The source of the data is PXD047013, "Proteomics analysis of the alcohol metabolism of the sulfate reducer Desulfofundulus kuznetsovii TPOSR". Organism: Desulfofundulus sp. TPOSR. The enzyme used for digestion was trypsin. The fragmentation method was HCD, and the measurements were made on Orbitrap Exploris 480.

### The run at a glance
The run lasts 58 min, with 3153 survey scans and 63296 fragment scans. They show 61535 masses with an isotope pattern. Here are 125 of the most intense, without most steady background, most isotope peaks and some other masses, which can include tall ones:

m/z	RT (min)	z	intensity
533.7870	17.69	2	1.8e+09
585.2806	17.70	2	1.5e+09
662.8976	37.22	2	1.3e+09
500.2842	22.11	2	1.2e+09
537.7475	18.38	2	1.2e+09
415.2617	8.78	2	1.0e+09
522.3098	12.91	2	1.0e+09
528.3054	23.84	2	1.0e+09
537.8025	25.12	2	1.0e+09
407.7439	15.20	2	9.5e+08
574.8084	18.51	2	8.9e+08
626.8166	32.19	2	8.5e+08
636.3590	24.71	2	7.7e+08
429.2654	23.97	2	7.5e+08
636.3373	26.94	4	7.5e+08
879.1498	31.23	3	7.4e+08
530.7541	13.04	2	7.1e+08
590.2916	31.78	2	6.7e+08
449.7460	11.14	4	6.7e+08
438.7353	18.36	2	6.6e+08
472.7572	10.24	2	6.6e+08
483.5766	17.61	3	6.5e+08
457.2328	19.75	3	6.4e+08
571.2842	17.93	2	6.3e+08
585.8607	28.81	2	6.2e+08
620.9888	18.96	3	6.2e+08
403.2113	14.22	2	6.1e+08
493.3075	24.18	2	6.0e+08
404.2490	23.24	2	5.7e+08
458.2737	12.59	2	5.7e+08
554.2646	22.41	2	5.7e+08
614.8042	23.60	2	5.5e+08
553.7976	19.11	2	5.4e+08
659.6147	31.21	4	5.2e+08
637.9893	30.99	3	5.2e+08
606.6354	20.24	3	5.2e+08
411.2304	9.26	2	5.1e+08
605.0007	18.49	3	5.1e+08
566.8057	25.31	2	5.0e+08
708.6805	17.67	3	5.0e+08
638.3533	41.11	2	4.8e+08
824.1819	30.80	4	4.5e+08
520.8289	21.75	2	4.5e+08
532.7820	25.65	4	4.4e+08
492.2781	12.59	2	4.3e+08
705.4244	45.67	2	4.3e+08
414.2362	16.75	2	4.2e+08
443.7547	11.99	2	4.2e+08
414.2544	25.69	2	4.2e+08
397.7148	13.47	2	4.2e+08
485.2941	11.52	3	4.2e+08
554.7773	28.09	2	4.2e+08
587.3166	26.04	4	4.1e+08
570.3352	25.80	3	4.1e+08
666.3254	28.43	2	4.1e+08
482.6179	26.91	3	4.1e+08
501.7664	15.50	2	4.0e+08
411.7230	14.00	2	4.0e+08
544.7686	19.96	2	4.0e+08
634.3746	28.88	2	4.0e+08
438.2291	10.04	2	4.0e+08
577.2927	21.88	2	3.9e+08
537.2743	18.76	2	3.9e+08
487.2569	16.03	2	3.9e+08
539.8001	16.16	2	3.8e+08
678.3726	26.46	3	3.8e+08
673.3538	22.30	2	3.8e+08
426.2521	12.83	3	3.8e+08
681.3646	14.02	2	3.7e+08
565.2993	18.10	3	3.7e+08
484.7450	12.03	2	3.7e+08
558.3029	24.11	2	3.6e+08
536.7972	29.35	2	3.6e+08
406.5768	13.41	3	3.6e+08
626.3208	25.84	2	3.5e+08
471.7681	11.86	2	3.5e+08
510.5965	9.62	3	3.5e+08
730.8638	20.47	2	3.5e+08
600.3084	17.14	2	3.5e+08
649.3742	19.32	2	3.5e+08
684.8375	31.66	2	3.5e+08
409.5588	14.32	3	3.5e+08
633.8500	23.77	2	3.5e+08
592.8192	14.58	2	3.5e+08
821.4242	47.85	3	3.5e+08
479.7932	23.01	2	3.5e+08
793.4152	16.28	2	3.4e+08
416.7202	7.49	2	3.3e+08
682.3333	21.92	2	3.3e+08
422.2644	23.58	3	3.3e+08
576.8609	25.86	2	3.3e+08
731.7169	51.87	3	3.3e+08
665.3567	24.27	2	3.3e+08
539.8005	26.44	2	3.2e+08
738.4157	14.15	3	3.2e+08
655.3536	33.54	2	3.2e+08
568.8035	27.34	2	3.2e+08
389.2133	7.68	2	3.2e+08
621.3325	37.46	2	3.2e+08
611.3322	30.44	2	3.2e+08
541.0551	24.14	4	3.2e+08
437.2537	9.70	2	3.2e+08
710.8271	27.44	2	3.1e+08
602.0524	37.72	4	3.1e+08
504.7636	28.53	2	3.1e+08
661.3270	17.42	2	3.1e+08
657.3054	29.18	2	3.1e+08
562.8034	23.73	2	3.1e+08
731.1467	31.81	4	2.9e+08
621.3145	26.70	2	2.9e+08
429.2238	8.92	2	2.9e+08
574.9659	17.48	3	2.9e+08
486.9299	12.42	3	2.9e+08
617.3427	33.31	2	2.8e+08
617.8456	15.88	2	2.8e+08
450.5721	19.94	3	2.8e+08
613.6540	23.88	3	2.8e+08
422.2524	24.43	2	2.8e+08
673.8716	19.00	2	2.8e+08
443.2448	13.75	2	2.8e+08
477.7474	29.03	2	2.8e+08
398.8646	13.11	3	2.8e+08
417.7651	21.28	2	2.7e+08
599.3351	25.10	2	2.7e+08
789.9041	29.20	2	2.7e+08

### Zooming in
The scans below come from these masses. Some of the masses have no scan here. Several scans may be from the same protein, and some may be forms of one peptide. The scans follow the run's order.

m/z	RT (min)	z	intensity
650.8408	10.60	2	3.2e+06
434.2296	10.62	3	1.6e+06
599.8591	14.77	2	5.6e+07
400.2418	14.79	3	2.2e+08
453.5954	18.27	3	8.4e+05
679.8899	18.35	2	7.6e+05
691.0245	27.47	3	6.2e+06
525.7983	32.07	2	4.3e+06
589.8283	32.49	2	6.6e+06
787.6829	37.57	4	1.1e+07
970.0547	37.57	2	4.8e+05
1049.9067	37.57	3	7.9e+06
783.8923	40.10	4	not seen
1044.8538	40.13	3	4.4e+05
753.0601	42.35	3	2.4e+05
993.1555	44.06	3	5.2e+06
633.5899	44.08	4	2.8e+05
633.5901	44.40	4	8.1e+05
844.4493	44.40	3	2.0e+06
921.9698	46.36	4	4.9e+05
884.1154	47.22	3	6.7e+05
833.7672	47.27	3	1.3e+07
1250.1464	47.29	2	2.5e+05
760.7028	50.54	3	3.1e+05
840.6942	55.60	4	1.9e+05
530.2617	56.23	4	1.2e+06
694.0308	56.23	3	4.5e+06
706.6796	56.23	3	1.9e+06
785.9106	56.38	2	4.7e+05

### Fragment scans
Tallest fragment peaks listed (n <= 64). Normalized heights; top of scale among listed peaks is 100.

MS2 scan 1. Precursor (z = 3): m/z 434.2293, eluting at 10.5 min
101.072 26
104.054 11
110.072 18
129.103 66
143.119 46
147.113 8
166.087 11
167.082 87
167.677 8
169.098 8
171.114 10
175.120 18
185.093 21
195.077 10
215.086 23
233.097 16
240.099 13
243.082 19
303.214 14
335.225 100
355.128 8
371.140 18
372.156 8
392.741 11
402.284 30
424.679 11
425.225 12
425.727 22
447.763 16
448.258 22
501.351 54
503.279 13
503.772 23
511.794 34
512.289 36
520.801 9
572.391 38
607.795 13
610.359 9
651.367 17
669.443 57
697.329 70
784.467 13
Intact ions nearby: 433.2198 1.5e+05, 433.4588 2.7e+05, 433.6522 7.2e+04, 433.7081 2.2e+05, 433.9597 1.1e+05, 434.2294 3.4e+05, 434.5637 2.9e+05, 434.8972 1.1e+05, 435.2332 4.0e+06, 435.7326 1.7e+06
Peak labels: y1 +K at 147.11 | y2 +R at 303.21 | y3 +V at 402.28 | y4 +V at 501.35 | y5 +A at 572.39 | y6 +P at 669.44 | y6++ at 335.23 | y7 +D at 784.47 | y7++ at 392.74 | y9++ +QQ at 520.80 | y1-H2O at 129.10 | y8-H2O++ at 447.76 | y8-NH3++ at 448.26 | y9-H2O++ at 511.79 | y9-NH3++ at 512.29 | b2-H2O at 243.08 | b3-H2O at 371.14 | a2 at 233.10 | internal-AV-CO at 143.12 | internal-PA at 169.10 | internal-AV at 171.11 | imm Q at 101.07 | imm M at 104.05
What it could be:
1. EMQQDPAVVRK (confidence 0.99)
Protein: Trigger factor (tig, A0A1M6IYP4, Desulfofundulus thermosubterraneus)

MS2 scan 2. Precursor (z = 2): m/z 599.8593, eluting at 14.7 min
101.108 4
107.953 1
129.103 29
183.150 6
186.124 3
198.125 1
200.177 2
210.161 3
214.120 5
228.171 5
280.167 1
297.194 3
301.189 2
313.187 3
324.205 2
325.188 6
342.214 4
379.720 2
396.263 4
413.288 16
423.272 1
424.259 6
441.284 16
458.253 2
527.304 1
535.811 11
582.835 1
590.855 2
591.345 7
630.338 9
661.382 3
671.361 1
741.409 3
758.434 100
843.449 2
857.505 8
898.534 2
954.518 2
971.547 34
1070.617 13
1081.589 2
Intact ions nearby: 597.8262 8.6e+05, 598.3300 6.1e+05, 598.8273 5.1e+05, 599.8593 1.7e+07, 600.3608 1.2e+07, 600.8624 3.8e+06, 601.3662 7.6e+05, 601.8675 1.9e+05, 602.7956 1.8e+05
Peak labels: y3 +PGK at 301.19 | y6 +GFR at 661.38 | y7 +P at 758.43 | y7++ at 379.72 | y8 +V at 857.51 | y9 +N at 971.55 | y10 +V at 1070.62 | y10++ at 535.81 | b2 +KV at 228.17 | b3 +N at 342.21 | b4 +V at 441.28 | b8 at 898.53 | y1-H2O at 129.10 | y2-H2O at 186.12 | y7-NH3 at 741.41 | y9-NH3 at 954.52 | b2-H2O at 210.16 | b3-H2O at 324.21 | b3-NH3 at 325.19 | b4-H2O at 423.27 | b4-NH3 at 424.26 | a1 at 101.11 | a2 at 200.18 | a4 at 413.29 | p-H2O++ at 590.86 | p-NH3++ at 591.35 | internal-VN at 214.12 | internal-VNV at 313.19 | internal-PGFR at 458.25
What it could be:
1. KVNVPGFRPGK (confidence 0.99)
Protein: Trigger factor (tig, A0A1M6IYP4, Desulfofundulus thermosubterraneus)

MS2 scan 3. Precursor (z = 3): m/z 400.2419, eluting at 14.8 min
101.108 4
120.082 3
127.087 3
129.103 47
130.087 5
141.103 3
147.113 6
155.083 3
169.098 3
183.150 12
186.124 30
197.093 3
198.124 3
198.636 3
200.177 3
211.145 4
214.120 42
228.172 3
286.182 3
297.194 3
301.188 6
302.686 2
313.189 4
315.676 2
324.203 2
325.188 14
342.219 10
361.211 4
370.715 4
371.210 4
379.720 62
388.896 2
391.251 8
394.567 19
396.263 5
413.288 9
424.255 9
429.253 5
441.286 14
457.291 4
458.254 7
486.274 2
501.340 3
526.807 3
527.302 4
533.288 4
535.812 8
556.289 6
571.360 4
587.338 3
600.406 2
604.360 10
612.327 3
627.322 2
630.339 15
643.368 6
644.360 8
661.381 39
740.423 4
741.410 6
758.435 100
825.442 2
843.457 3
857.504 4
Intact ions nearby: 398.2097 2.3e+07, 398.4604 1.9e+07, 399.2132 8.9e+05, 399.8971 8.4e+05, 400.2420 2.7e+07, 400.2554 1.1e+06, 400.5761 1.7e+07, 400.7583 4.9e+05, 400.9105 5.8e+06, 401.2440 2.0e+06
The same neutral mass as scan 2, at another charge and at about the same time. Shared peaks include scan 2's b3, b4, y3, y6, y7, y7++, y8 and y10++.
Peak labels: y1 +K at 147.11 | y3 +PG at 301.19 | y4 +R at 457.29 | y5 +F at 604.36 | y5++ at 302.69 | y6 +G at 661.38 | y7 +P at 758.44 | y7++ at 379.72 | y8 +V at 857.50 | y8++ at 429.25 | y9++ +N at 486.27 | y10++ +V at 535.81 | b2 +KV at 228.17 | b3 +N at 342.22 | b4 +V at 441.29 | b10++ at 526.81 | y1-H2O at 129.10 | y1-NH3 at 130.09 | y2-H2O at 186.12 | y5-NH3 at 587.34 | y6-NH3 at 644.36 | y7-NH3 at 741.41 | y7-NH3++ at 371.21 | y10-NH3++ at 527.30 | b2-NH3 at 211.15 | b3-H2O at 324.20 | b3-NH3 at 325.19 | b4-NH3 at 424.26 | a1 at 101.11 | a2 at 200.18 | a4 at 413.29 | p-NH3+++ at 394.57 | internal-PG-CO at 127.09 | internal-PG at 155.08 | internal-VN at 214.12 | internal-VNV at 313.19 | internal-PGFR at 458.25 | internal-PGFRPG at 612.33 | imm F at 120.08
What it could be:
1. KVNVPGFRPGK (confidence 0.99)
Protein: Trigger factor (tig, A0A1M6IYP4, Desulfofundulus thermosubterraneus)

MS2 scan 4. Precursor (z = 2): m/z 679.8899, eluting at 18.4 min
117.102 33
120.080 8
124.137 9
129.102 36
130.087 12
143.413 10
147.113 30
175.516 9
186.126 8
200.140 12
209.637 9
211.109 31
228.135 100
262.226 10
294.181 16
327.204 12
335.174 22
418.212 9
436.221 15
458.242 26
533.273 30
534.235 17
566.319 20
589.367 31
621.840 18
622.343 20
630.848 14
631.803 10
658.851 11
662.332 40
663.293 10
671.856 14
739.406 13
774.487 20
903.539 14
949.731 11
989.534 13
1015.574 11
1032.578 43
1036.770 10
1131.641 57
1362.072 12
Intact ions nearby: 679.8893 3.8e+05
Peak labels: y1 +K at 147.11 | y2 +F at 294.18 | y5 +PVV at 589.37 | y7 +GK at 774.49 | y8 +E at 903.54 | y9 +E at 1032.58 | y10 +V at 1131.64 | y10++ at 566.32 | b2 +VQ at 228.14 | b3 +V at 327.20 | y1-H2O at 129.10 | y1-NH3 at 130.09 | y11-NH3++ at 621.84 | b2-NH3 at 211.11 | a2 at 200.14 | imm F at 120.08 | y11-NH3++ isotope at 622.34
What it could be:
1. VQVEEGKPVVFK (confidence 0.99)
Protein: Trigger factor (tig, A0A1M6IYP4, Desulfofundulus thermosubterraneus)

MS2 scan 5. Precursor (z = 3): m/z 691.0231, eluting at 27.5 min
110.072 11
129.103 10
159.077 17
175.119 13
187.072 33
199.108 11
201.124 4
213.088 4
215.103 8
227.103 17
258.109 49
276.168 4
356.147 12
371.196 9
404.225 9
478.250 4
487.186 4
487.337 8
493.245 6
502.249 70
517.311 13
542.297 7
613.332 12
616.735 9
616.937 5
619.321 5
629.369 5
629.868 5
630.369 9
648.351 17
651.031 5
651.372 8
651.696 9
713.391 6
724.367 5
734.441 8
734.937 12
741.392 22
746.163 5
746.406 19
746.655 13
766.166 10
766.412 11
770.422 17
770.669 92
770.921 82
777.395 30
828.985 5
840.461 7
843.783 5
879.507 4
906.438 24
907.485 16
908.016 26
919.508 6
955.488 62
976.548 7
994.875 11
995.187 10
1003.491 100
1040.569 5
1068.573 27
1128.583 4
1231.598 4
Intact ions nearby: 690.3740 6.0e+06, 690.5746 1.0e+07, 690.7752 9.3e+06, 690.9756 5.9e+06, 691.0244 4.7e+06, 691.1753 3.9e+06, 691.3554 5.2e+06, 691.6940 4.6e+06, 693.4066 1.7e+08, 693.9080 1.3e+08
Peak labels: y1 +R at 175.12 | y2 +T at 276.17 | y3 +Q at 404.23 | y4 +I at 517.31 | y5 +M at 648.35 | y6 +E at 777.40 | y7 +E at 906.44 | y8 +P at 1003.49 | y8++ at 502.25 | y10 +DI at 1231.60 | b5 at 542.30 | b6 +A at 613.33 | b7 +Q at 741.39 | b7++ at 371.20 | b8 +V at 840.46 | b9 +D at 955.49 | b9++ at 478.25 | b10 +I at 1068.57 | y8-H2O++ at 493.25 | b7-NH3 at 724.37 | internal-PE-CO at 199.11 | internal-VD at 215.10 | internal-PE at 227.10 | internal-PEE at 356.15 | internal-PEEM at 487.19
What it could be:
1. KAVENAQVDIPEEMIQTR (confidence 0.99)
Protein: Trigger factor (tig, A0A1M6IYP4, Desulfofundulus thermosubterraneus)

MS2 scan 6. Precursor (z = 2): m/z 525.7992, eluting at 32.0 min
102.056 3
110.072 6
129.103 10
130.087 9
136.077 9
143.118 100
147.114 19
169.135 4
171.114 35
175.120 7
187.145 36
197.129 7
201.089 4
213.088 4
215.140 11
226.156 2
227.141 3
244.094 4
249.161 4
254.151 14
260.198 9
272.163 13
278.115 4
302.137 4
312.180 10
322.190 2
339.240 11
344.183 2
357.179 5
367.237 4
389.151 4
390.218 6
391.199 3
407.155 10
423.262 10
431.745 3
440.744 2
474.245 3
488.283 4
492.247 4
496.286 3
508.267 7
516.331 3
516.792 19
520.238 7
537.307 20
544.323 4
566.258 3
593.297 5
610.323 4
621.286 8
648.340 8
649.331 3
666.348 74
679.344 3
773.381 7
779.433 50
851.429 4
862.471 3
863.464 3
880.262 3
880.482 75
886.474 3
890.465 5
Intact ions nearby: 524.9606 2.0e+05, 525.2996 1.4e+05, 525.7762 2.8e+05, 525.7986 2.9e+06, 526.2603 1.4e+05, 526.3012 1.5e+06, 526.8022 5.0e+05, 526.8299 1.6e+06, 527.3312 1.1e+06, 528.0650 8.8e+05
Peak labels: y1 +K at 147.11 | y2 +L at 260.20 | y3 +Y at 423.26 | y4 +N at 537.31 | y5 +E at 666.35 | y6 +L at 779.43 | y6++ at 390.22 | y7 +T at 880.48 | y7++ at 440.74 | b2 +GL at 171.11 | b3 +T at 272.16 | y1-H2O at 129.10 | y1-NH3 at 130.09 | y5-H2O at 648.34 | y7-H2O at 862.47 | y8-H2O++ at 488.28 | b3-H2O at 254.15 | b4-H2O at 367.24 | b6-H2O at 610.32 | b7-H2O at 773.38 | b8-H2O at 886.47 | a2 at 143.12 | p-H2O++ at 516.79 | internal-LT-CO at 187.15 | internal-LT-H2O at 197.13 | internal-LT at 215.14 | internal-EN at 244.09 | internal-NY at 278.12 | internal-TLE at 344.18 | internal-LEN at 357.18 | internal-NYL at 391.20 | internal-ENY at 407.16 | internal-LENY at 520.24 | imm E at 102.06 | imm Y at 136.08
What it could be:
1. GLTLENYLK (confidence 0.99)
Protein: Trigger factor (tig, A0A1M6IYP4, Desulfofundulus thermosubterraneus)

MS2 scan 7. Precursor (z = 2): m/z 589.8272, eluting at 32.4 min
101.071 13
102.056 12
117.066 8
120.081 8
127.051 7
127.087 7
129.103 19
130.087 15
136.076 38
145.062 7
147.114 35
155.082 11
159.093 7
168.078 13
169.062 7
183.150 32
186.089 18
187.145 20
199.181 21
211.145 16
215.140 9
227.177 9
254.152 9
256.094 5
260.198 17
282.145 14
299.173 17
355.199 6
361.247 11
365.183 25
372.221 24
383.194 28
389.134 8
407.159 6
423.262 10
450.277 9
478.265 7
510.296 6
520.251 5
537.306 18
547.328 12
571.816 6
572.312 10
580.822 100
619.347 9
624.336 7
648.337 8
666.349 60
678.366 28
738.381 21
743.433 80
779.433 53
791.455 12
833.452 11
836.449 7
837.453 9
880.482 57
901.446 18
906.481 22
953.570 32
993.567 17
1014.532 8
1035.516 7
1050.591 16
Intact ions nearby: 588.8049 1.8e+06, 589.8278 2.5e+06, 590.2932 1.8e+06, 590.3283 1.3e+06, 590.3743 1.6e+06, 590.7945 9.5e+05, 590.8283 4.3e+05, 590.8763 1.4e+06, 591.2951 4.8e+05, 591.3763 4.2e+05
Relative to scan 6, the neutral mass is about 128.06 Da heavier. Shared peaks include scan 6's y1, y2, y3, y4, y5, y6 and y7. Shifted by that mass: scan 6's b2 to 299.17 (b3 here).
Peak labels: y1 +K at 147.11 | y2 +L at 260.20 | y3 +Y at 423.26 | y4 +N at 537.31 | y5 +E at 666.35 | y6 +L at 779.43 | y7 +T at 880.48 | y8 +L at 993.57 | y9 +G at 1050.59 | b2 +QG at 186.09 | b3 +L at 299.17 | y1-H2O at 129.10 | y1-NH3 at 130.09 | y5-H2O at 648.34 | b2-H2O at 168.08 | b2-NH3 at 169.06 | b3-NH3 at 282.15 | b4-NH3 at 383.19 | b6-H2O at 624.34 | b7-H2O at 738.38 | b8-H2O at 901.45 | b9-H2O at 1014.53 | a1 at 101.07 | p-H2O++ at 580.82 | internal-LT-CO at 187.15 | internal-LT at 215.14 | internal-ENY at 407.16 | imm E at 102.06 | imm Y at 136.08
What it could be:
1. QGLTLENYLK (confidence 0.99)
Protein: Trigger factor (tig, A0A1M6IYP4, Desulfofundulus thermosubterraneus)

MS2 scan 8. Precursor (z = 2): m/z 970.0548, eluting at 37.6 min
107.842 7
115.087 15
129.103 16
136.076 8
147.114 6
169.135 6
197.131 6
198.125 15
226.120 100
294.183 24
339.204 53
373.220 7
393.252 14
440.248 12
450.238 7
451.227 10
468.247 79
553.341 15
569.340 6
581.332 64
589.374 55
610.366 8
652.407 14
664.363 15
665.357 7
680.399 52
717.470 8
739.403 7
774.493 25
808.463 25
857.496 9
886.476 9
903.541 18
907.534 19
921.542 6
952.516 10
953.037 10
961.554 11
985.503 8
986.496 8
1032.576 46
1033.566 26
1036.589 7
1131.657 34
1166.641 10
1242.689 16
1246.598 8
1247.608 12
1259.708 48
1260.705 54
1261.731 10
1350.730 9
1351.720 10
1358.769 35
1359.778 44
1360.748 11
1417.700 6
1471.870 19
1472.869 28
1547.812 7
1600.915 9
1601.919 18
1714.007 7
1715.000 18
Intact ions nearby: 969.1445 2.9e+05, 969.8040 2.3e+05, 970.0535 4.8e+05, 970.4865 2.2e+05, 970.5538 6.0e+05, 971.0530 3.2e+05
Relative to scan 4, this peptide measures about 580.33 Da heavier. Shared peaks include scan 4's y1, y2, y5, y7, y8, y9 and y10. Shifted by that mass: scan 4's b2 to 808.46 (b7 here), b3 to 907.53 (b8 here).
Peak labels: y1 +K at 147.11 | y2 +F at 294.18 | y3 +V at 393.25 | y5 +PV at 589.37 | y6 +K at 717.47 | y7 +G at 774.49 | y8 +E at 903.54 | y9 +E at 1032.58 | y10 +V at 1131.66 | y11 +Q at 1259.71 | y12 +V at 1358.77 | y13 +L at 1471.87 | y14 +E at 1600.92 | y15 +L at 1714.01 | y15++ at 857.50 | y16++ +Q at 921.54 | b2 +PQ at 226.12 | b3 +L at 339.20 | b4 +E at 468.25 | b5 +L at 581.33 | b6 +V at 680.40 | b7 +Q at 808.46 | b8 +V at 907.53 | b9 +E at 1036.59 | b12 +EGK at 1350.73 | y1-H2O at 129.10 | y11-NH3 at 1242.69 | b4-H2O at 450.24 | b4-NH3 at 451.23 | a2 at 198.13 | a5 at 553.34 | a6 at 652.41 | p-NH3++ at 961.55 | internal-PV-CO at 169.14 | internal-PV at 197.13 | y11 isotope at 1260.71 | y12 isotope at 1359.78 | y13 isotope at 1472.87
What it could be:
1. PQLELVQVEEGKPVVFK (confidence 0.99)
Protein: Trigger factor (tig, A0A1M6IYP4, Desulfofundulus thermosubterraneus)

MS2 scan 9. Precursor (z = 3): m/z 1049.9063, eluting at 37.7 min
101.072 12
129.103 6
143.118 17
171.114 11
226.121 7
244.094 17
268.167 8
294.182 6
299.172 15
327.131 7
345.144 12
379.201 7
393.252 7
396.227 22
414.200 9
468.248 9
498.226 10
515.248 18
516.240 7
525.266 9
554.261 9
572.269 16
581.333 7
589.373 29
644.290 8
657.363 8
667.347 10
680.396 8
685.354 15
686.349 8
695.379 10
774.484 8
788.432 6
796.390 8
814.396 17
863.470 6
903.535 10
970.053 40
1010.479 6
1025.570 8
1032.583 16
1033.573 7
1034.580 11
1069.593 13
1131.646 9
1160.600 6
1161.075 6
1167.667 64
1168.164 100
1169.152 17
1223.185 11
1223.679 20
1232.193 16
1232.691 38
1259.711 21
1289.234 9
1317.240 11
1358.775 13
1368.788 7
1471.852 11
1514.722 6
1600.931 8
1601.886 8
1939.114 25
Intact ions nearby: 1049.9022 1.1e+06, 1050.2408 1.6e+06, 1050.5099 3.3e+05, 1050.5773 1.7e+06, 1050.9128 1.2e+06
Compared with scan 8, this peptide measures about 1208.60 Da heavier. The two peak together, so the shorter may have broken off the longer in the ion source. Recurring here: scan 8's y5, y7, y8, y9, y10, y11, y12 and y13.
Peak labels: y2 +FK at 294.18 | y3 +V at 393.25 | y5 +PV at 589.37 | y7 +GK at 774.48 | y8 +E at 903.54 | y9 +E at 1032.58 | y10 +V at 1131.65 | y11 +Q at 1259.71 | y12 +V at 1358.78 | y13 +L at 1471.85 | y17 at 1939.11 | y17++ at 970.05 | y19++ +AQ at 1069.59 | y21++ +PV at 1167.67 | y22++ +E at 1232.19 | y24++ +GI at 1317.24 | b2 +AV at 171.11 | b3 +Q at 299.17 | b4 +D at 414.20 | b5 +T at 515.25 | b6 +G at 572.27 | b7 +I at 685.35 | b8 +E at 814.40 | y1-H2O at 129.10 | y18-NH3++ at 1025.57 | y22-H2O++ at 1223.19 | y22-NH3++ at 1223.68 | b5-NH3 at 498.23 | b6-H2O at 554.26 | b7-H2O at 667.35 | b8-H2O at 796.39 | a2 at 143.12 | a7 at 657.36 | internal-QP at 226.12 | internal-QD at 244.09 | internal-PVA at 268.17 | internal-QDT-H2O at 327.13 | internal-QDT at 345.14 | internal-PVAQ at 396.23 | internal-PQLE at 468.25 | internal-PQLEL at 581.33 | internal-PQLELV at 680.40 | imm Q at 101.07 | y21++ isotope at 1168.16 | y22++ isotope at 1232.69
What it could be:
1. AVQDTGIEPVAQPQLELVQVEEGKPVVFK (confidence 0.99)
Protein: Trigger factor (tig, A0A1M6IYP4, Desulfofundulus thermosubterraneus)

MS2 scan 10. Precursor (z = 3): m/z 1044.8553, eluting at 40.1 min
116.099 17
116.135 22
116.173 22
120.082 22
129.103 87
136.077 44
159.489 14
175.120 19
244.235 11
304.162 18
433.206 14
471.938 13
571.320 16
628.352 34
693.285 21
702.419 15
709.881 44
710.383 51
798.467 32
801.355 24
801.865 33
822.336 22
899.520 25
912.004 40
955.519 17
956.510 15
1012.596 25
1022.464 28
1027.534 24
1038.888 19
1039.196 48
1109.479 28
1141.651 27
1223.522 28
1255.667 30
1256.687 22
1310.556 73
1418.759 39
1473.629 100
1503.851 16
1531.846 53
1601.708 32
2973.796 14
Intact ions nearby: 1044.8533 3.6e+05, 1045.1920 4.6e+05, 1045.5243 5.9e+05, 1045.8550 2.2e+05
Peak labels: y1 +R at 175.12 | y2 +E at 304.16 | y3 +E at 433.21 | y5 +EM at 693.29 | y6 +E at 822.34 | y8 +TV at 1022.46 | y9 +S at 1109.48 | y10 +N at 1223.52 | y11 +S at 1310.56 | y12 +Y at 1473.63 | y13 +K at 1601.71 | y13++ at 801.36 | b5 at 628.35 | b7 +GL at 798.47 | b8 +T at 899.52 | b9 +L at 1012.60 | b10 +E at 1141.65 | b10++ at 571.32 | b11 +N at 1255.67 | b12 +Y at 1418.76 | b12++ at 709.88 | b13 +L at 1531.85 | b15++ +KY at 912.00 | b16++ +S at 955.52 | imm Y at 136.08 | b12++ isotope at 710.38
What it could be:
1. RLMVQGLTLENYLKYSNSTVEEMEER (confidence 0.99)
Protein: Trigger factor (tig, A0A1M6IYP4, Desulfofundulus thermosubterraneus)

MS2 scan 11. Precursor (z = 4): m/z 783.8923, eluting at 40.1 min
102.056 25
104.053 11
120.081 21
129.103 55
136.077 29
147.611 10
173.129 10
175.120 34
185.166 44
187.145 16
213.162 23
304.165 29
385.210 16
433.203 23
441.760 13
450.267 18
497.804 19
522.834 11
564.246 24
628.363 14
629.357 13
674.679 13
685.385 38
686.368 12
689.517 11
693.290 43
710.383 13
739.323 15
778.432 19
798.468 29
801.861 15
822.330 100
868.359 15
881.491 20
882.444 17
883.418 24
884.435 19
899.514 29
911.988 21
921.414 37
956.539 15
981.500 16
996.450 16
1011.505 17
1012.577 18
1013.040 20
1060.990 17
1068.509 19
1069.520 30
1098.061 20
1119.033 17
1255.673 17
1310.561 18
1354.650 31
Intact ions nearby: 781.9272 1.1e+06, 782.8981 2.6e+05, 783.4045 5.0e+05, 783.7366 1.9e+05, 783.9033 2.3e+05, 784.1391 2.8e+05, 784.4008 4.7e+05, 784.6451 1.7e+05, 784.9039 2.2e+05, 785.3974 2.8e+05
The same neutral mass as scan 10, at another charge and at about the same time. Shared peaks include scan 10's b11, b15++, y1, y2, y3, y5, y6 and y11.
Peak labels: y1 +R at 175.12 | y2 +E at 304.17 | y3 +E at 433.20 | y4 +M at 564.25 | y5 +E at 693.29 | y6 +E at 822.33 | y7 +V at 921.41 | y11 at 1310.56 | y16++ at 996.45 | y17++ +E at 1060.99 | b5 at 628.36 | b6 +G at 685.39 | b7 +L at 798.47 | b8 +T at 899.51 | b8++ at 450.27 | b11 +LEN at 1255.67 | b15++ at 911.99 | b8-H2O at 881.49 | b9-H2O++ at 497.80 | b19-NH3++ at 1098.06 | imm E at 102.06 | imm M at 104.05 | imm Y at 136.08
What it could be:
1. RLMVQGLTLENYLKYSNSTVEEMEER (confidence 0.99)
Protein: Trigger factor (tig, A0A1M6IYP4, Desulfofundulus thermosubterraneus)

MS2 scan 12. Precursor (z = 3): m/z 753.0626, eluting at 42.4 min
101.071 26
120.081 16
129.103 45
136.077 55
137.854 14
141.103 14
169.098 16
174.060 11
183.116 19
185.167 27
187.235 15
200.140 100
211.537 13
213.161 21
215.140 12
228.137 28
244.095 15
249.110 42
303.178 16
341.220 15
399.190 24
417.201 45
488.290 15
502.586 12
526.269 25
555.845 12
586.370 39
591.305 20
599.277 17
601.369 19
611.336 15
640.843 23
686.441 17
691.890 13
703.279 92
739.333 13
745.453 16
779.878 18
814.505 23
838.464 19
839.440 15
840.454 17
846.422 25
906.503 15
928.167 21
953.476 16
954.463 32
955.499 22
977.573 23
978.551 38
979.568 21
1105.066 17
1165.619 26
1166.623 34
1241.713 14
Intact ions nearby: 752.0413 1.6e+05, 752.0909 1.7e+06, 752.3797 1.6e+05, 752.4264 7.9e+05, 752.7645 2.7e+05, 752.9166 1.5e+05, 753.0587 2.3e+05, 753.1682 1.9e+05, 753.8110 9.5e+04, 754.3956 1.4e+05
Peak labels: y2 +TE at 249.11 | y4 +PA at 417.20 | b2 +VI at 213.16 | b3 +Q at 341.22 | b4 +F at 488.29 | b5 +L at 601.37 | b11 at 1241.71 | y4-H2O at 399.19 | a2 at 185.17 | imm Q at 101.07 | imm F at 120.08
What it could be:
1. VIQFLVDQANIVAQDGQPATE at M+1 (confidence 0.90)
Protein: Trigger factor (tig, A0A1M6IYP4, Desulfofundulus thermosubterraneus)

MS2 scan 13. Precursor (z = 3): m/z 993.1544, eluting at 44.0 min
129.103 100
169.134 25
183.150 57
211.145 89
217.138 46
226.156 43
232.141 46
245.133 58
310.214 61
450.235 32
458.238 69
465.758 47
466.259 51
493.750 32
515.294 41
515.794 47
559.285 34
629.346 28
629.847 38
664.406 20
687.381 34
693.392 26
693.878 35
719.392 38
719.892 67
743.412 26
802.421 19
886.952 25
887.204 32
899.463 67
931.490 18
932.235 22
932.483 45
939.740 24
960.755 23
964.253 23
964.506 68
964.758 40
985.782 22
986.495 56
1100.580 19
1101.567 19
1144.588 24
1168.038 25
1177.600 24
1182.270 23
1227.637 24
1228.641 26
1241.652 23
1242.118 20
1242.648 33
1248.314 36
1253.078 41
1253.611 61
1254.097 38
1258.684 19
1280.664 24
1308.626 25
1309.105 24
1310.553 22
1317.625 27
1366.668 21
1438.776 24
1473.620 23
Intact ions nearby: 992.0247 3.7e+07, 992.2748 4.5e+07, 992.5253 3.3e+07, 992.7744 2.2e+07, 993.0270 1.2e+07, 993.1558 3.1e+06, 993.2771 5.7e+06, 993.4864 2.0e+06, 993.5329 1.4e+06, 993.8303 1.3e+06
Peak labels: y11 at 1310.55 | y12 +Y at 1473.62 | y19++ at 1168.04 | y21++ +GL at 1253.08 | y23++ +VQ at 1366.67 | b2 +LM at 245.13 | b7 at 743.41 | y22-NH3++ at 1308.63 | a2 at 217.14
What it could be:
1. LMVQGLTLENYLKYSNSTVEEMEER at M+1 (confidence 0.80)
Protein: Trigger factor (tig, A0A1M6IYP4, Desulfofundulus thermosubterraneus), if the peptide is right

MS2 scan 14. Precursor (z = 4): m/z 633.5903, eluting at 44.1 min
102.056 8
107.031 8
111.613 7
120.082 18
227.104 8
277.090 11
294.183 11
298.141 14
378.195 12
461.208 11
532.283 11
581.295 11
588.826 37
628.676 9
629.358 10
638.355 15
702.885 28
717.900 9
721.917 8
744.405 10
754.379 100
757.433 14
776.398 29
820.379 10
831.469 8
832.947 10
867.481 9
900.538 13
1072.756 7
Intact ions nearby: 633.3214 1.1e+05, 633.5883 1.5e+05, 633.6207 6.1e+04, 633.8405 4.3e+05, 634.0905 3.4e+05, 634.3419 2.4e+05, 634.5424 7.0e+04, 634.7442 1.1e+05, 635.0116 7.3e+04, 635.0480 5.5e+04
Peak labels: y2 +FK at 294.18 | y6 at 754.38 | y7 +I at 867.48 | b11++ at 588.83 | b12++ +V at 638.36 | b13++ +E at 702.89 | b14++ +M[+15.9949] at 776.40 | b15++ +L at 832.95 | b12-H2O++ at 629.36 | internal-PE at 227.10 | internal-EM[+15.9949] at 277.09 | internal-PEA at 298.14 | internal-PEAY at 461.21 | imm E at 102.06 | imm F at 120.08
What it could be:
1. HIGKQALLDEAVEM[+15.9949]LIPEAYFK (confidence 0.90)
Protein: Trigger factor (tig, A0A1M6IYP4, Desulfofundulus thermosubterraneus)

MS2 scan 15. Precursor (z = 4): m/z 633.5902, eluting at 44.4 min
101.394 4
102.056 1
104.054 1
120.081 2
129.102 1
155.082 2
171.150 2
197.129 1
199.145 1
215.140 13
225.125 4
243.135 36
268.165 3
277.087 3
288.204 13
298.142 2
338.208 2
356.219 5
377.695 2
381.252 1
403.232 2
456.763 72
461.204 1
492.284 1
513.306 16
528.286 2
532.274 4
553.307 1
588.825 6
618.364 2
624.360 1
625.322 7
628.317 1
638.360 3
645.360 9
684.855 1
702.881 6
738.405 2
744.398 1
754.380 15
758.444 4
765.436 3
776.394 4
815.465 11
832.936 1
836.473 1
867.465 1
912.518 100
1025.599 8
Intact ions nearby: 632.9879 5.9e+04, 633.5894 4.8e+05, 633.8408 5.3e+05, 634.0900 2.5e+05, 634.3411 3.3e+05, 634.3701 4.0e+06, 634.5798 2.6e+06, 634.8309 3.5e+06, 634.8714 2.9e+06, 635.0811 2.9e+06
Same precursor as scan 14 and at about the same time. Recurring here: scan 14's b11++, b12++, b13++, b14++, b15++, y6 and y7.
Peak labels: y4 at 528.29 | y6 +PE at 754.38 | y6++ at 377.70 | y7 +I at 867.47 | b10++ at 553.31 | b11++ +A at 588.83 | b12++ +V at 638.36 | b13++ +E at 702.88 | b14++ +M[+15.9949] at 776.39 | b15++ +L at 832.94 | y1-H2O at 129.10 | imm E at 102.06 | imm M at 104.05 | imm F at 120.08
What it could be:
1. HIGKQALLDEAVEM[+15.9949]LIPEAYFK (confidence 0.90)
Protein: Trigger factor (tig, A0A1M6IYP4, Desulfofundulus thermosubterraneus)
Probably co-isolated: ELLPGLLEDLR, 2+, precursor 634.37. Ions: b2 at 243.14 | y2 at 288.20 | b3 at 356.22 | y3 at 403.23 | y4 at 532.27 | y5 at 645.36 | y6 at 758.44 | y7 at 815.47 | y8 at 912.52 | y9 at 1025.60

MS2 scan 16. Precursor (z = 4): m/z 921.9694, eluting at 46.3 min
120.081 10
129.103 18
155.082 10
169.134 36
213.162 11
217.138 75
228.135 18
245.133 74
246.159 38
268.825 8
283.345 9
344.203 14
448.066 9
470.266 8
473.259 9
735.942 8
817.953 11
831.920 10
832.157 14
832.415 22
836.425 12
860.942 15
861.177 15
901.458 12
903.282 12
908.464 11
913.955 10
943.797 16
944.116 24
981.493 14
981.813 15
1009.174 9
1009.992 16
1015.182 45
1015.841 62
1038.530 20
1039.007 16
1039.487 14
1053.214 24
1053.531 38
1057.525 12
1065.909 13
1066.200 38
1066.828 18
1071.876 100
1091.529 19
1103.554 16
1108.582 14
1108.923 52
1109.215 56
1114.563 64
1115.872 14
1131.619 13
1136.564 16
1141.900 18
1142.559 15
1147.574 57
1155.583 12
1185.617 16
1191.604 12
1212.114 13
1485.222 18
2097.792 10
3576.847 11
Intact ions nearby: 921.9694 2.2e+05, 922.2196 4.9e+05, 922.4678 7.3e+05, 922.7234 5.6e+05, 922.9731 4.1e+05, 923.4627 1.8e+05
Peak labels: y2 +AR at 246.16 | y17++ at 1009.99 | y18++ +Y at 1091.53 | y19++ +K at 1155.58 | y20++ +L at 1212.11 | y23+++ +ENY at 943.80 | y24+++ +L at 981.49 | y25+++ +T at 1015.18 | y27+++ +GL at 1071.88 | y28+++ +Q at 1114.56 | y29++++ +V at 860.94 | b2 +LM at 245.13 | b3 +V at 344.20 | a2 at 217.14
What it could be:
1. LMVQGLTLENYLKYSNSTVEEMEERLRPDAR (confidence 0.90)
Protein: Trigger factor (tig, A0A1M6IYP4, Desulfofundulus thermosubterraneus)

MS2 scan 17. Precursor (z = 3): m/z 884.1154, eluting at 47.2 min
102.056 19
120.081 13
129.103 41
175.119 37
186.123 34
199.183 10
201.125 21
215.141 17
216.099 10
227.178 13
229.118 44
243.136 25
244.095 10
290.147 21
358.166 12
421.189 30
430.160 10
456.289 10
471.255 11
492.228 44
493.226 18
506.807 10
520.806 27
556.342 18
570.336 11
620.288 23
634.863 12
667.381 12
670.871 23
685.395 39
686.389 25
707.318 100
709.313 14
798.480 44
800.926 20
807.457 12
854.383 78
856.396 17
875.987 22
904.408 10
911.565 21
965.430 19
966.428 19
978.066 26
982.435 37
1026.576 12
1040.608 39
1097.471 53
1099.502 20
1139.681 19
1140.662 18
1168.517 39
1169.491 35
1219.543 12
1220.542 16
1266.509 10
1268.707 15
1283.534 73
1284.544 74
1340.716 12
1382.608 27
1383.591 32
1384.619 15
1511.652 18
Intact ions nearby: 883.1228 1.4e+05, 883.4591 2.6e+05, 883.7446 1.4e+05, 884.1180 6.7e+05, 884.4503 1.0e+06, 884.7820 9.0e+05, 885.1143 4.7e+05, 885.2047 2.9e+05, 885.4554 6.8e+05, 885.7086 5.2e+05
Peak labels: y1 +R at 175.12 | y2 +D at 290.15 | y3 +M at 421.19 | y4 +A at 492.23 | y5 +Q at 620.29 | y6 +S at 707.32 | y7 +F at 854.38 | y8 +Q at 982.44 | y9 +D at 1097.47 | y10 +A at 1168.52 | y11 +D at 1283.53 | y12 +V at 1382.61 | y13 +E at 1511.65 | b2 +IE at 243.14 | b6 at 685.40 | b7 +L at 798.48 | b8 +L at 911.57 | b8++ at 456.29 | b9 +E at 1040.61 | b9++ at 520.81 | b10 +V at 1139.68 | b10++ at 570.34 | b11 +E at 1268.71 | b11++ at 634.86 | y8-NH3 at 965.43 | y11-NH3 at 1266.51 | b6-H2O at 667.38 | a2 at 215.14 | internal-LL-CO at 199.18 | internal-TV at 201.13 | internal-NT at 216.10 | internal-LL at 227.18 | internal-EV at 229.12 | internal-DQ at 244.10 | internal-EVE at 358.17 | internal-DADQ at 430.16 | imm E at 102.06 | imm F at 120.08 | y8-NH3 isotope at 966.43 | y11 isotope at 1284.54
What it could be:
1. IEKNTVLLEVEVDADQFSQAMDR (confidence 0.90)
Protein: Trigger factor (tig, A0A1M6IYP4, Desulfofundulus thermosubterraneus)

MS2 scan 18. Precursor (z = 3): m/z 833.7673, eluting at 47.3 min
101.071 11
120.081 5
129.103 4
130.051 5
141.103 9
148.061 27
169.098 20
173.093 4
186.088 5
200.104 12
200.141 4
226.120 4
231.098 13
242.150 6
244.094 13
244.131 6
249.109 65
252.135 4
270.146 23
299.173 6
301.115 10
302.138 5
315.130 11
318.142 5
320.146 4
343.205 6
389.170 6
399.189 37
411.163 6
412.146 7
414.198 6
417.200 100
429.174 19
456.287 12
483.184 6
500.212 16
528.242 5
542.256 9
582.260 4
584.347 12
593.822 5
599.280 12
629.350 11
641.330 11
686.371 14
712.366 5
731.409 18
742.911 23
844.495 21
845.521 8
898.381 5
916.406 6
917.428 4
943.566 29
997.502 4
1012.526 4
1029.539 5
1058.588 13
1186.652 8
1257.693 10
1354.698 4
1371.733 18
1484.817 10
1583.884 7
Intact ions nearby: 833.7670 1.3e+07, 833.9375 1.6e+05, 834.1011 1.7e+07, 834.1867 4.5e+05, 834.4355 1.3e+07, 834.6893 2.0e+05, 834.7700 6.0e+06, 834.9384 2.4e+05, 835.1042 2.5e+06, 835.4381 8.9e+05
Peak labels: y1 +E at 148.06 | y2 +T at 249.11 | y3 +A at 320.15 | y4 +P at 417.20 | y9 at 916.41 | b2 +DK at 244.13 | b4 +VI at 456.29 | b5 +Q at 584.35 | b6 +F at 731.41 | b7 +L at 844.50 | b8 +V at 943.57 | b9 +D at 1058.59 | b10 +Q at 1186.65 | b11 +A at 1257.69 | b11++ at 629.35 | b12 +N at 1371.73 | b12++ at 686.37 | b13 +I at 1484.82 | b13++ at 742.91 | b14 +V at 1583.88 | y1-H2O at 130.05 | y2-H2O at 231.10 | y3-H2O at 302.14 | y4-H2O at 399.19 | b2-H2O at 226.12 | b12-NH3 at 1354.70 | internal-PA-CO at 141.10 | internal-PA at 169.10 | internal-AT at 173.09 | internal-AN at 186.09 | internal-QA at 200.10 | internal-IQ at 242.15 | internal-DQ at 244.09 | internal-PAT-H2O at 252.14 | internal-PAT at 270.15 | internal-ANI at 299.17 | internal-QDG at 301.12 | internal-DQA at 315.13 | internal-VDQA at 414.20 | internal-DQAN at 429.17 | imm Q at 101.07 | imm F at 120.08
What it could be:
1. DKVIQFLVDQANIVAQDGQPATE (confidence 0.99)
Protein: Trigger factor (tig, A0A1M6IYP4, Desulfofundulus thermosubterraneus)

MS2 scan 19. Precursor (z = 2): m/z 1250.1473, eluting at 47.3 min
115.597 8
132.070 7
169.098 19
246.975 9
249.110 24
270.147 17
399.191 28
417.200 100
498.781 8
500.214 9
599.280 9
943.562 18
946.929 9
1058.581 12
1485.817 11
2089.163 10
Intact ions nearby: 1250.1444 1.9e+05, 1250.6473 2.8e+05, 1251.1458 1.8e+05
The same neutral mass as scan 18, at another charge and at about the same time. Shared peaks include that scan's b8, b9, y2 and y4.
Peak labels: y2 +TE at 249.11 | y4 +PA at 417.20 | b8 at 943.56 | b9 +D at 1058.58 | y4-H2O at 399.19 | internal-PA at 169.10 | internal-PAT at 270.15
What it could be:
1. DKVIQFLVDQANIVAQDGQPATE (confidence 0.60)
Protein: Trigger factor (tig, A0A1M6IYP4, Desulfofundulus thermosubterraneus), if the peptide is right

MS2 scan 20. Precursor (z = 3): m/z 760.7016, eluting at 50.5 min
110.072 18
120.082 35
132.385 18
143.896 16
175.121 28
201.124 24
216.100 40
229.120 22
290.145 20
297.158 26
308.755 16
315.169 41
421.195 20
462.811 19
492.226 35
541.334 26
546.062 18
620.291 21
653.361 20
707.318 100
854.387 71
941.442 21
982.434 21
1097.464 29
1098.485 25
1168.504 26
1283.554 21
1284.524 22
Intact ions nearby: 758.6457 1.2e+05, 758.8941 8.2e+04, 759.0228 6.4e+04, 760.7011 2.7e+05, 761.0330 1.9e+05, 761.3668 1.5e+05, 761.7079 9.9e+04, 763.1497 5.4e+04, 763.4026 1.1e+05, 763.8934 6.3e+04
Against scan 17, the neutral mass is about 370.24 Da lighter. Recurring here: scan 17's y4, y5, y6, y7, y8, y9, y10 and y11. Shifted by that mass: that scan's b8 to 541.33 (b5 here).
Peak labels: y1 +R at 175.12 | y2 +D at 290.15 | y3 +M at 421.20 | y4 +A at 492.23 | y5 +Q at 620.29 | y6 +S at 707.32 | y7 +F at 854.39 | y8 +Q at 982.43 | y9 +D at 1097.46 | y10 +A at 1168.50 | y11 +D at 1283.55 | b2 +NT at 216.10 | b3 +V at 315.17 | b5 +LL at 541.33 | b3-H2O at 297.16 | b6-NH3 at 653.36 | internal-TV at 201.12 | internal-EV at 229.12 | imm F at 120.08
What it could be:
1. NTVLLEVEVDADQFSQAMDR (confidence 0.99)
Protein: Trigger factor (tig, A0A1M6IYP4, Desulfofundulus thermosubterraneus)

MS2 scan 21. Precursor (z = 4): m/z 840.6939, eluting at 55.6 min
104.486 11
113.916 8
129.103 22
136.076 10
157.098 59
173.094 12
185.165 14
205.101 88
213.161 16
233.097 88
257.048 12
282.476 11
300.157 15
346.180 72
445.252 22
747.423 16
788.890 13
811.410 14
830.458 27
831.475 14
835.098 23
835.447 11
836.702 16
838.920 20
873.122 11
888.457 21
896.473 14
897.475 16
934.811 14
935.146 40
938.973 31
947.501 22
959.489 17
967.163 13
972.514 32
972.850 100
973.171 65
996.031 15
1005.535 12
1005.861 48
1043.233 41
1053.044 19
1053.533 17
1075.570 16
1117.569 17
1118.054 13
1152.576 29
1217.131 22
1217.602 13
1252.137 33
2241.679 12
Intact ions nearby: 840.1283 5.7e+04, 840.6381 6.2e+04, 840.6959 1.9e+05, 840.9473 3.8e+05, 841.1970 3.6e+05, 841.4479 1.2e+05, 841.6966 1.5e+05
Peak labels: y6 at 747.42 | y8 +AE at 947.50 | y9 +Q at 1075.57 | y14++ at 838.92 | y15++ +V at 888.46 | y16++ +T at 938.97 | y20++ at 1152.58 | y21+++ +K at 811.41 | y22++ +A at 1252.14 | y22+++ at 835.10 | y24+++ +AI at 896.47 | y25+++ +D at 934.81 | y26+++ +L at 972.51 | y27+++ +V at 1005.54 | y28+++ +L at 1043.23 | b2 +TM at 233.10 | b3 +L at 346.18 | b4 +V at 445.25 | y1-H2O at 129.10 | a2 at 205.10 | internal-LV-CO at 185.17 | internal-LV at 213.16 | internal-LDA at 300.16 | y25+++ isotope at 935.15 | y26+++ isotope at 972.85
What it could be:
1. TMLVLDAIAKAENITVTEEEIQAEIERMAK (confidence 0.90)
Protein: Trigger factor (tig, A0A1M6IYP4, Desulfofundulus thermosubterraneus)

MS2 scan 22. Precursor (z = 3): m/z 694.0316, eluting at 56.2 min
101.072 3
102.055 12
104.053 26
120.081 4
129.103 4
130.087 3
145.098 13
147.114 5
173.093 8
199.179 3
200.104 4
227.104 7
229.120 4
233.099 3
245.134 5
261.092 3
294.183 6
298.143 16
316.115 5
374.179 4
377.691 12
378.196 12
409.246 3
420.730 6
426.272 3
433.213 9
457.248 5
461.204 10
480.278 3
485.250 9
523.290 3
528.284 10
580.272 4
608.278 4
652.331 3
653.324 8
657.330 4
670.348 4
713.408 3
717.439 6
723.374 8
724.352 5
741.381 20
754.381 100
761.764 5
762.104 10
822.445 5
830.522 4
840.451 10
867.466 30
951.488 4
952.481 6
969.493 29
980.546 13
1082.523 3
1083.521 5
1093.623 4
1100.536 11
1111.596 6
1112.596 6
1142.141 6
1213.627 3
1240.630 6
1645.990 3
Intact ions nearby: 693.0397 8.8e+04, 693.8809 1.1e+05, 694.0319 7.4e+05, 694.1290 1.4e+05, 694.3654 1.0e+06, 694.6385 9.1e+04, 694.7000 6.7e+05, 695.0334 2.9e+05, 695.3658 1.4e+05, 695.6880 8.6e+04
Relative to scan 15, the neutral mass is about 451.26 Da lighter. Shared peaks include scan 15's y4, y6, y6++ and y7.
Peak labels: y1 +K at 147.11 | y2 +F at 294.18 | y3 +Y at 457.25 | y4 +A at 528.28 | y5 +E at 657.33 | y6 +P at 754.38 | y6++ at 377.69 | y7 +I at 867.47 | y8 +L at 980.55 | y9 +M at 1111.60 | y10 +E at 1240.63 | b2 +QA at 200.10 | b4 +LL at 426.27 | b6 +DE at 670.35 | b7 +A at 741.38 | b8 +V at 840.45 | b9 +E at 969.49 | b10 +M at 1100.54 | b11 +L at 1213.63 | y1-H2O at 129.10 | y1-NH3 at 130.09 | b4-NH3 at 409.25 | b5-H2O at 523.29 | b6-H2O at 652.33 | b6-NH3 at 653.32 | b7-H2O at 723.37 | b7-NH3 at 724.35 | b8-H2O at 822.45 | b9-H2O at 951.49 | b10-H2O at 1082.52 | b10-NH3 at 1083.52 | a1 at 101.07 | internal-PE at 227.10 | internal-LD at 229.12 | internal-EM-CO at 233.10 | internal-ML at 245.13 | internal-EM at 261.09 | internal-PEA at 298.14 | internal-DEA at 316.12 | internal-EML at 374.18 | internal-PEAY at 461.20 | internal-PEAYF at 608.28 | imm E at 102.06 | imm M at 104.05 | imm F at 120.08 | y9 isotope at 1112.60
What it could be:
1. QALLDEAVEMLIPEAYFK (confidence 0.99)
Protein: Trigger factor (tig, A0A1M6IYP4, Desulfofundulus thermosubterraneus)

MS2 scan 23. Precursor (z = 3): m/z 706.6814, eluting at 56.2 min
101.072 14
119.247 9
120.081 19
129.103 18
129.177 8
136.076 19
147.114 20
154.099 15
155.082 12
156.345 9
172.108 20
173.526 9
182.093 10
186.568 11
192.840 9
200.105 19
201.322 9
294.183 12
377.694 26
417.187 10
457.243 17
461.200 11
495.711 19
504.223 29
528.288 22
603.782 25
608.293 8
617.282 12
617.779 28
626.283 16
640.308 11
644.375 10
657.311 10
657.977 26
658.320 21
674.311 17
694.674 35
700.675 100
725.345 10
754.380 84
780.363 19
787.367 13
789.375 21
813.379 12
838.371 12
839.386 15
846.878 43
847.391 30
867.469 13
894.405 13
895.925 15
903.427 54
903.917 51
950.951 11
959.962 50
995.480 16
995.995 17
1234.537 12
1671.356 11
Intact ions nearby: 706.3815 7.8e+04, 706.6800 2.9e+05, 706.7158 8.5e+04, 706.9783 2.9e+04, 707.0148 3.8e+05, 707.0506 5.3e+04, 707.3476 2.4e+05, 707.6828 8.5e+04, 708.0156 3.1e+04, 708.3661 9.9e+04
Against scan 22, the neutral mass is about 37.95 Da heavier. Recurring here: that scan's b2, y1, y2, y3, y4, y6, y6++ and y7.
Peak labels: y1 +K at 147.11 | y2 +F at 294.18 | y3 +Y at 457.24 | y4 +A at 528.29 | y5 +E at 657.31 | y6 +P at 754.38 | y6++ at 377.69 | y7 +I at 867.47 | y13++ at 789.38 | y14++ +D at 846.88 | y15++ +L at 903.43 | y16++ +L at 959.96 | y17++ +A at 995.48 | b2 +QA at 200.11 | y1-H2O at 129.10 | y5-NH3 at 640.31 | y13-H2O++ at 780.36 | y14-NH3++ at 838.37 | y15-H2O++ at 894.41 | y16-H2O++ at 950.95 | b2-H2O at 182.09 | b11-NH3 at 1234.54 | a1 at 101.07 | a2 at 172.11 | p-H2O+++ at 700.68 | imm F at 120.08 | imm Y at 136.08
What it could be:
1. QALLDEAVEMLIPEAYFK with a calcium ion in place of two protons (+37.947 Da); the site is not settled (confidence 0.90)
Protein: Trigger factor (tig, A0A1M6IYP4, Desulfofundulus thermosubterraneus)

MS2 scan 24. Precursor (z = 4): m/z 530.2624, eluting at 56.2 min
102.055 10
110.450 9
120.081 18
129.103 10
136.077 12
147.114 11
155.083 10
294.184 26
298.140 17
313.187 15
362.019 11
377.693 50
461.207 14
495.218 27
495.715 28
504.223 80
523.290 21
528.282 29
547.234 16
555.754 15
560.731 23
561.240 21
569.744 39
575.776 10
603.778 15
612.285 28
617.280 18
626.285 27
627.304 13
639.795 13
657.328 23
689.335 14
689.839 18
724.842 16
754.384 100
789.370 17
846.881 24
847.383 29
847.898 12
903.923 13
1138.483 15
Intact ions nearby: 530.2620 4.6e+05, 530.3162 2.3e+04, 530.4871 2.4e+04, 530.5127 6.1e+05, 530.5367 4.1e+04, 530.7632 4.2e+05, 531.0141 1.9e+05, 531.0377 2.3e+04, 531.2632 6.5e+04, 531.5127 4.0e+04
Same neutral mass as scan 23, in a different charge state and at about the same time. A modification may sit on another residue here, which would move the fragments between the two sites. The peaks in common include that scan's y1, y2, y4, y6, y6++, y13++ and y14++.
Peak labels: y1 +K at 147.11 | y2 +F at 294.18 | y4 +AY at 528.28 | y5 +E at 657.33 | y6 +P at 754.38 | y6++ at 377.69 | y10++ at 639.80 | y11++ +V at 689.34 | y12++ +A at 724.84 | y13++ +E at 789.37 | y14++ +D at 846.88 | b3 +QAL at 313.19 | b10 at 1138.48 | y1-H2O at 129.10 | b5-H2O at 523.29 | internal-PEA at 298.14 | internal-PEAY at 461.21 | imm E at 102.06 | imm F at 120.08 | imm Y at 136.08 | y11++ isotope at 689.84 | y14++ isotope at 847.38
What it could be:
1. QALLDEAVEMLIPEAYFK with a calcium ion in place of two protons (+37.947 Da); the site is not settled (confidence 0.90)
Protein: Trigger factor (tig, A0A1M6IYP4, Desulfofundulus thermosubterraneus)

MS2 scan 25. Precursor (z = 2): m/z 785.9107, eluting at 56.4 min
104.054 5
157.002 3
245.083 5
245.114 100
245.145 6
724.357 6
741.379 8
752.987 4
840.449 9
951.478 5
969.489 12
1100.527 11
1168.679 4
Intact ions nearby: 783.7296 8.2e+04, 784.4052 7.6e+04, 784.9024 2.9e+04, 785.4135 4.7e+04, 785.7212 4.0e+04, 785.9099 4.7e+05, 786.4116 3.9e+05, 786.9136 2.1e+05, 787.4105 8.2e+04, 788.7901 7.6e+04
Relative to scan 22, this peptide measures about 509.27 Da lighter. Recurring here: scan 22's b7, b8, b9 and b10. Shifted by that mass: scan 22's y6 to 245.11 (y2 here).
Peak labels: y2 +PE at 245.11 | b7 at 741.38 | b8 +V at 840.45 | b9 +E at 969.49 | b10 +M at 1100.53 | b7-NH3 at 724.36 | b9-H2O at 951.48 | imm M at 104.05
What it could be:
1. QALLDEAVEMLIPE (confidence 0.90)
Protein: Trigger factor (tig, A0A1M6IYP4, Desulfofundulus thermosubterraneus)

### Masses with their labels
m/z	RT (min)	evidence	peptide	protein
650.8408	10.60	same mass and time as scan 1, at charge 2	EMQQDPAVVRK	tig
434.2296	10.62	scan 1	EMQQDPAVVRK	tig
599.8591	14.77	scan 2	KVNVPGFRPGK	tig
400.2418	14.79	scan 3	KVNVPGFRPGK	tig
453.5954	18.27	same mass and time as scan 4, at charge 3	VQVEEGKPVVFK	tig
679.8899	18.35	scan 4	VQVEEGKPVVFK	tig
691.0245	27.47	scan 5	KAVENAQVDIPEEMIQTR	tig
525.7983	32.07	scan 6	GLTLENYLK	tig
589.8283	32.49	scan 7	QGLTLENYLK	tig
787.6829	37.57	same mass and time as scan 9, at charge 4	AVQDTGIEPVAQPQLELVQVEEGKPVVFK	tig
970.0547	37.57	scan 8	PQLELVQVEEGKPVVFK	tig
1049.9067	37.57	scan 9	AVQDTGIEPVAQPQLELVQVEEGKPVVFK	tig
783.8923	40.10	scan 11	RLMVQGLTLENYLKYSNSTVEEMEER	tig
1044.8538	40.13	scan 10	RLMVQGLTLENYLKYSNSTVEEMEER	tig
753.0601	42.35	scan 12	VIQFLVDQANIVAQDGQPATE at M+1	tig
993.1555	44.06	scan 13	LMVQGLTLENYLKYSNSTVEEMEER at M+1 (uncertain)	tig, if the peptide is right
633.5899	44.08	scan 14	HIGKQALLDEAVEM[+15.9949]LIPEAYFK	tig
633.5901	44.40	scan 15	HIGKQALLDEAVEM[+15.9949]LIPEAYFK	tig
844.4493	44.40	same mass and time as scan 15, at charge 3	HIGKQALLDEAVEM[+15.9949]LIPEAYFK	tig
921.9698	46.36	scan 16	LMVQGLTLENYLKYSNSTVEEMEERLRPDAR	tig
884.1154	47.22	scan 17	IEKNTVLLEVEVDADQFSQAMDR	tig
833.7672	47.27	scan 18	DKVIQFLVDQANIVAQDGQPATE	tig
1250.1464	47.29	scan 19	DKVIQFLVDQANIVAQDGQPATE (uncertain)	tig, if the peptide is right
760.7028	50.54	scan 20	NTVLLEVEVDADQFSQAMDR	tig
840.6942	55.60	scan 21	TMLVLDAIAKAENITVTEEEIQAEIERMAK	tig
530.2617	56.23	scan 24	QALLDEAVEMLIPEAYFK + a calcium ion in place of two protons (+37.947 Da) (site open)	tig
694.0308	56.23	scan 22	QALLDEAVEMLIPEAYFK	tig
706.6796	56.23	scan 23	QALLDEAVEMLIPEAYFK with a calcium ion in place of two protons (+37.947 Da) (unlocalised)	tig
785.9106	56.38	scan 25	QALLDEAVEMLIPE	tig

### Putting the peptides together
- Scans 1, 2, 3, 4, 5, 6, 7, 8, 9, 10, 11, 12, 14, 15, 16, 17, 18, 20, 21, 22, 23, 24 and 25: 18 peptides of Trigger factor (tig, A0A1M6IYP4, Desulfofundulus thermosubterraneus). These scans cover residues 8-30, 38-48, 57-107, 294-311, 322-353, 358-398 and 416-438 of its 438 residues. Scans 13 and 19 may belong here too.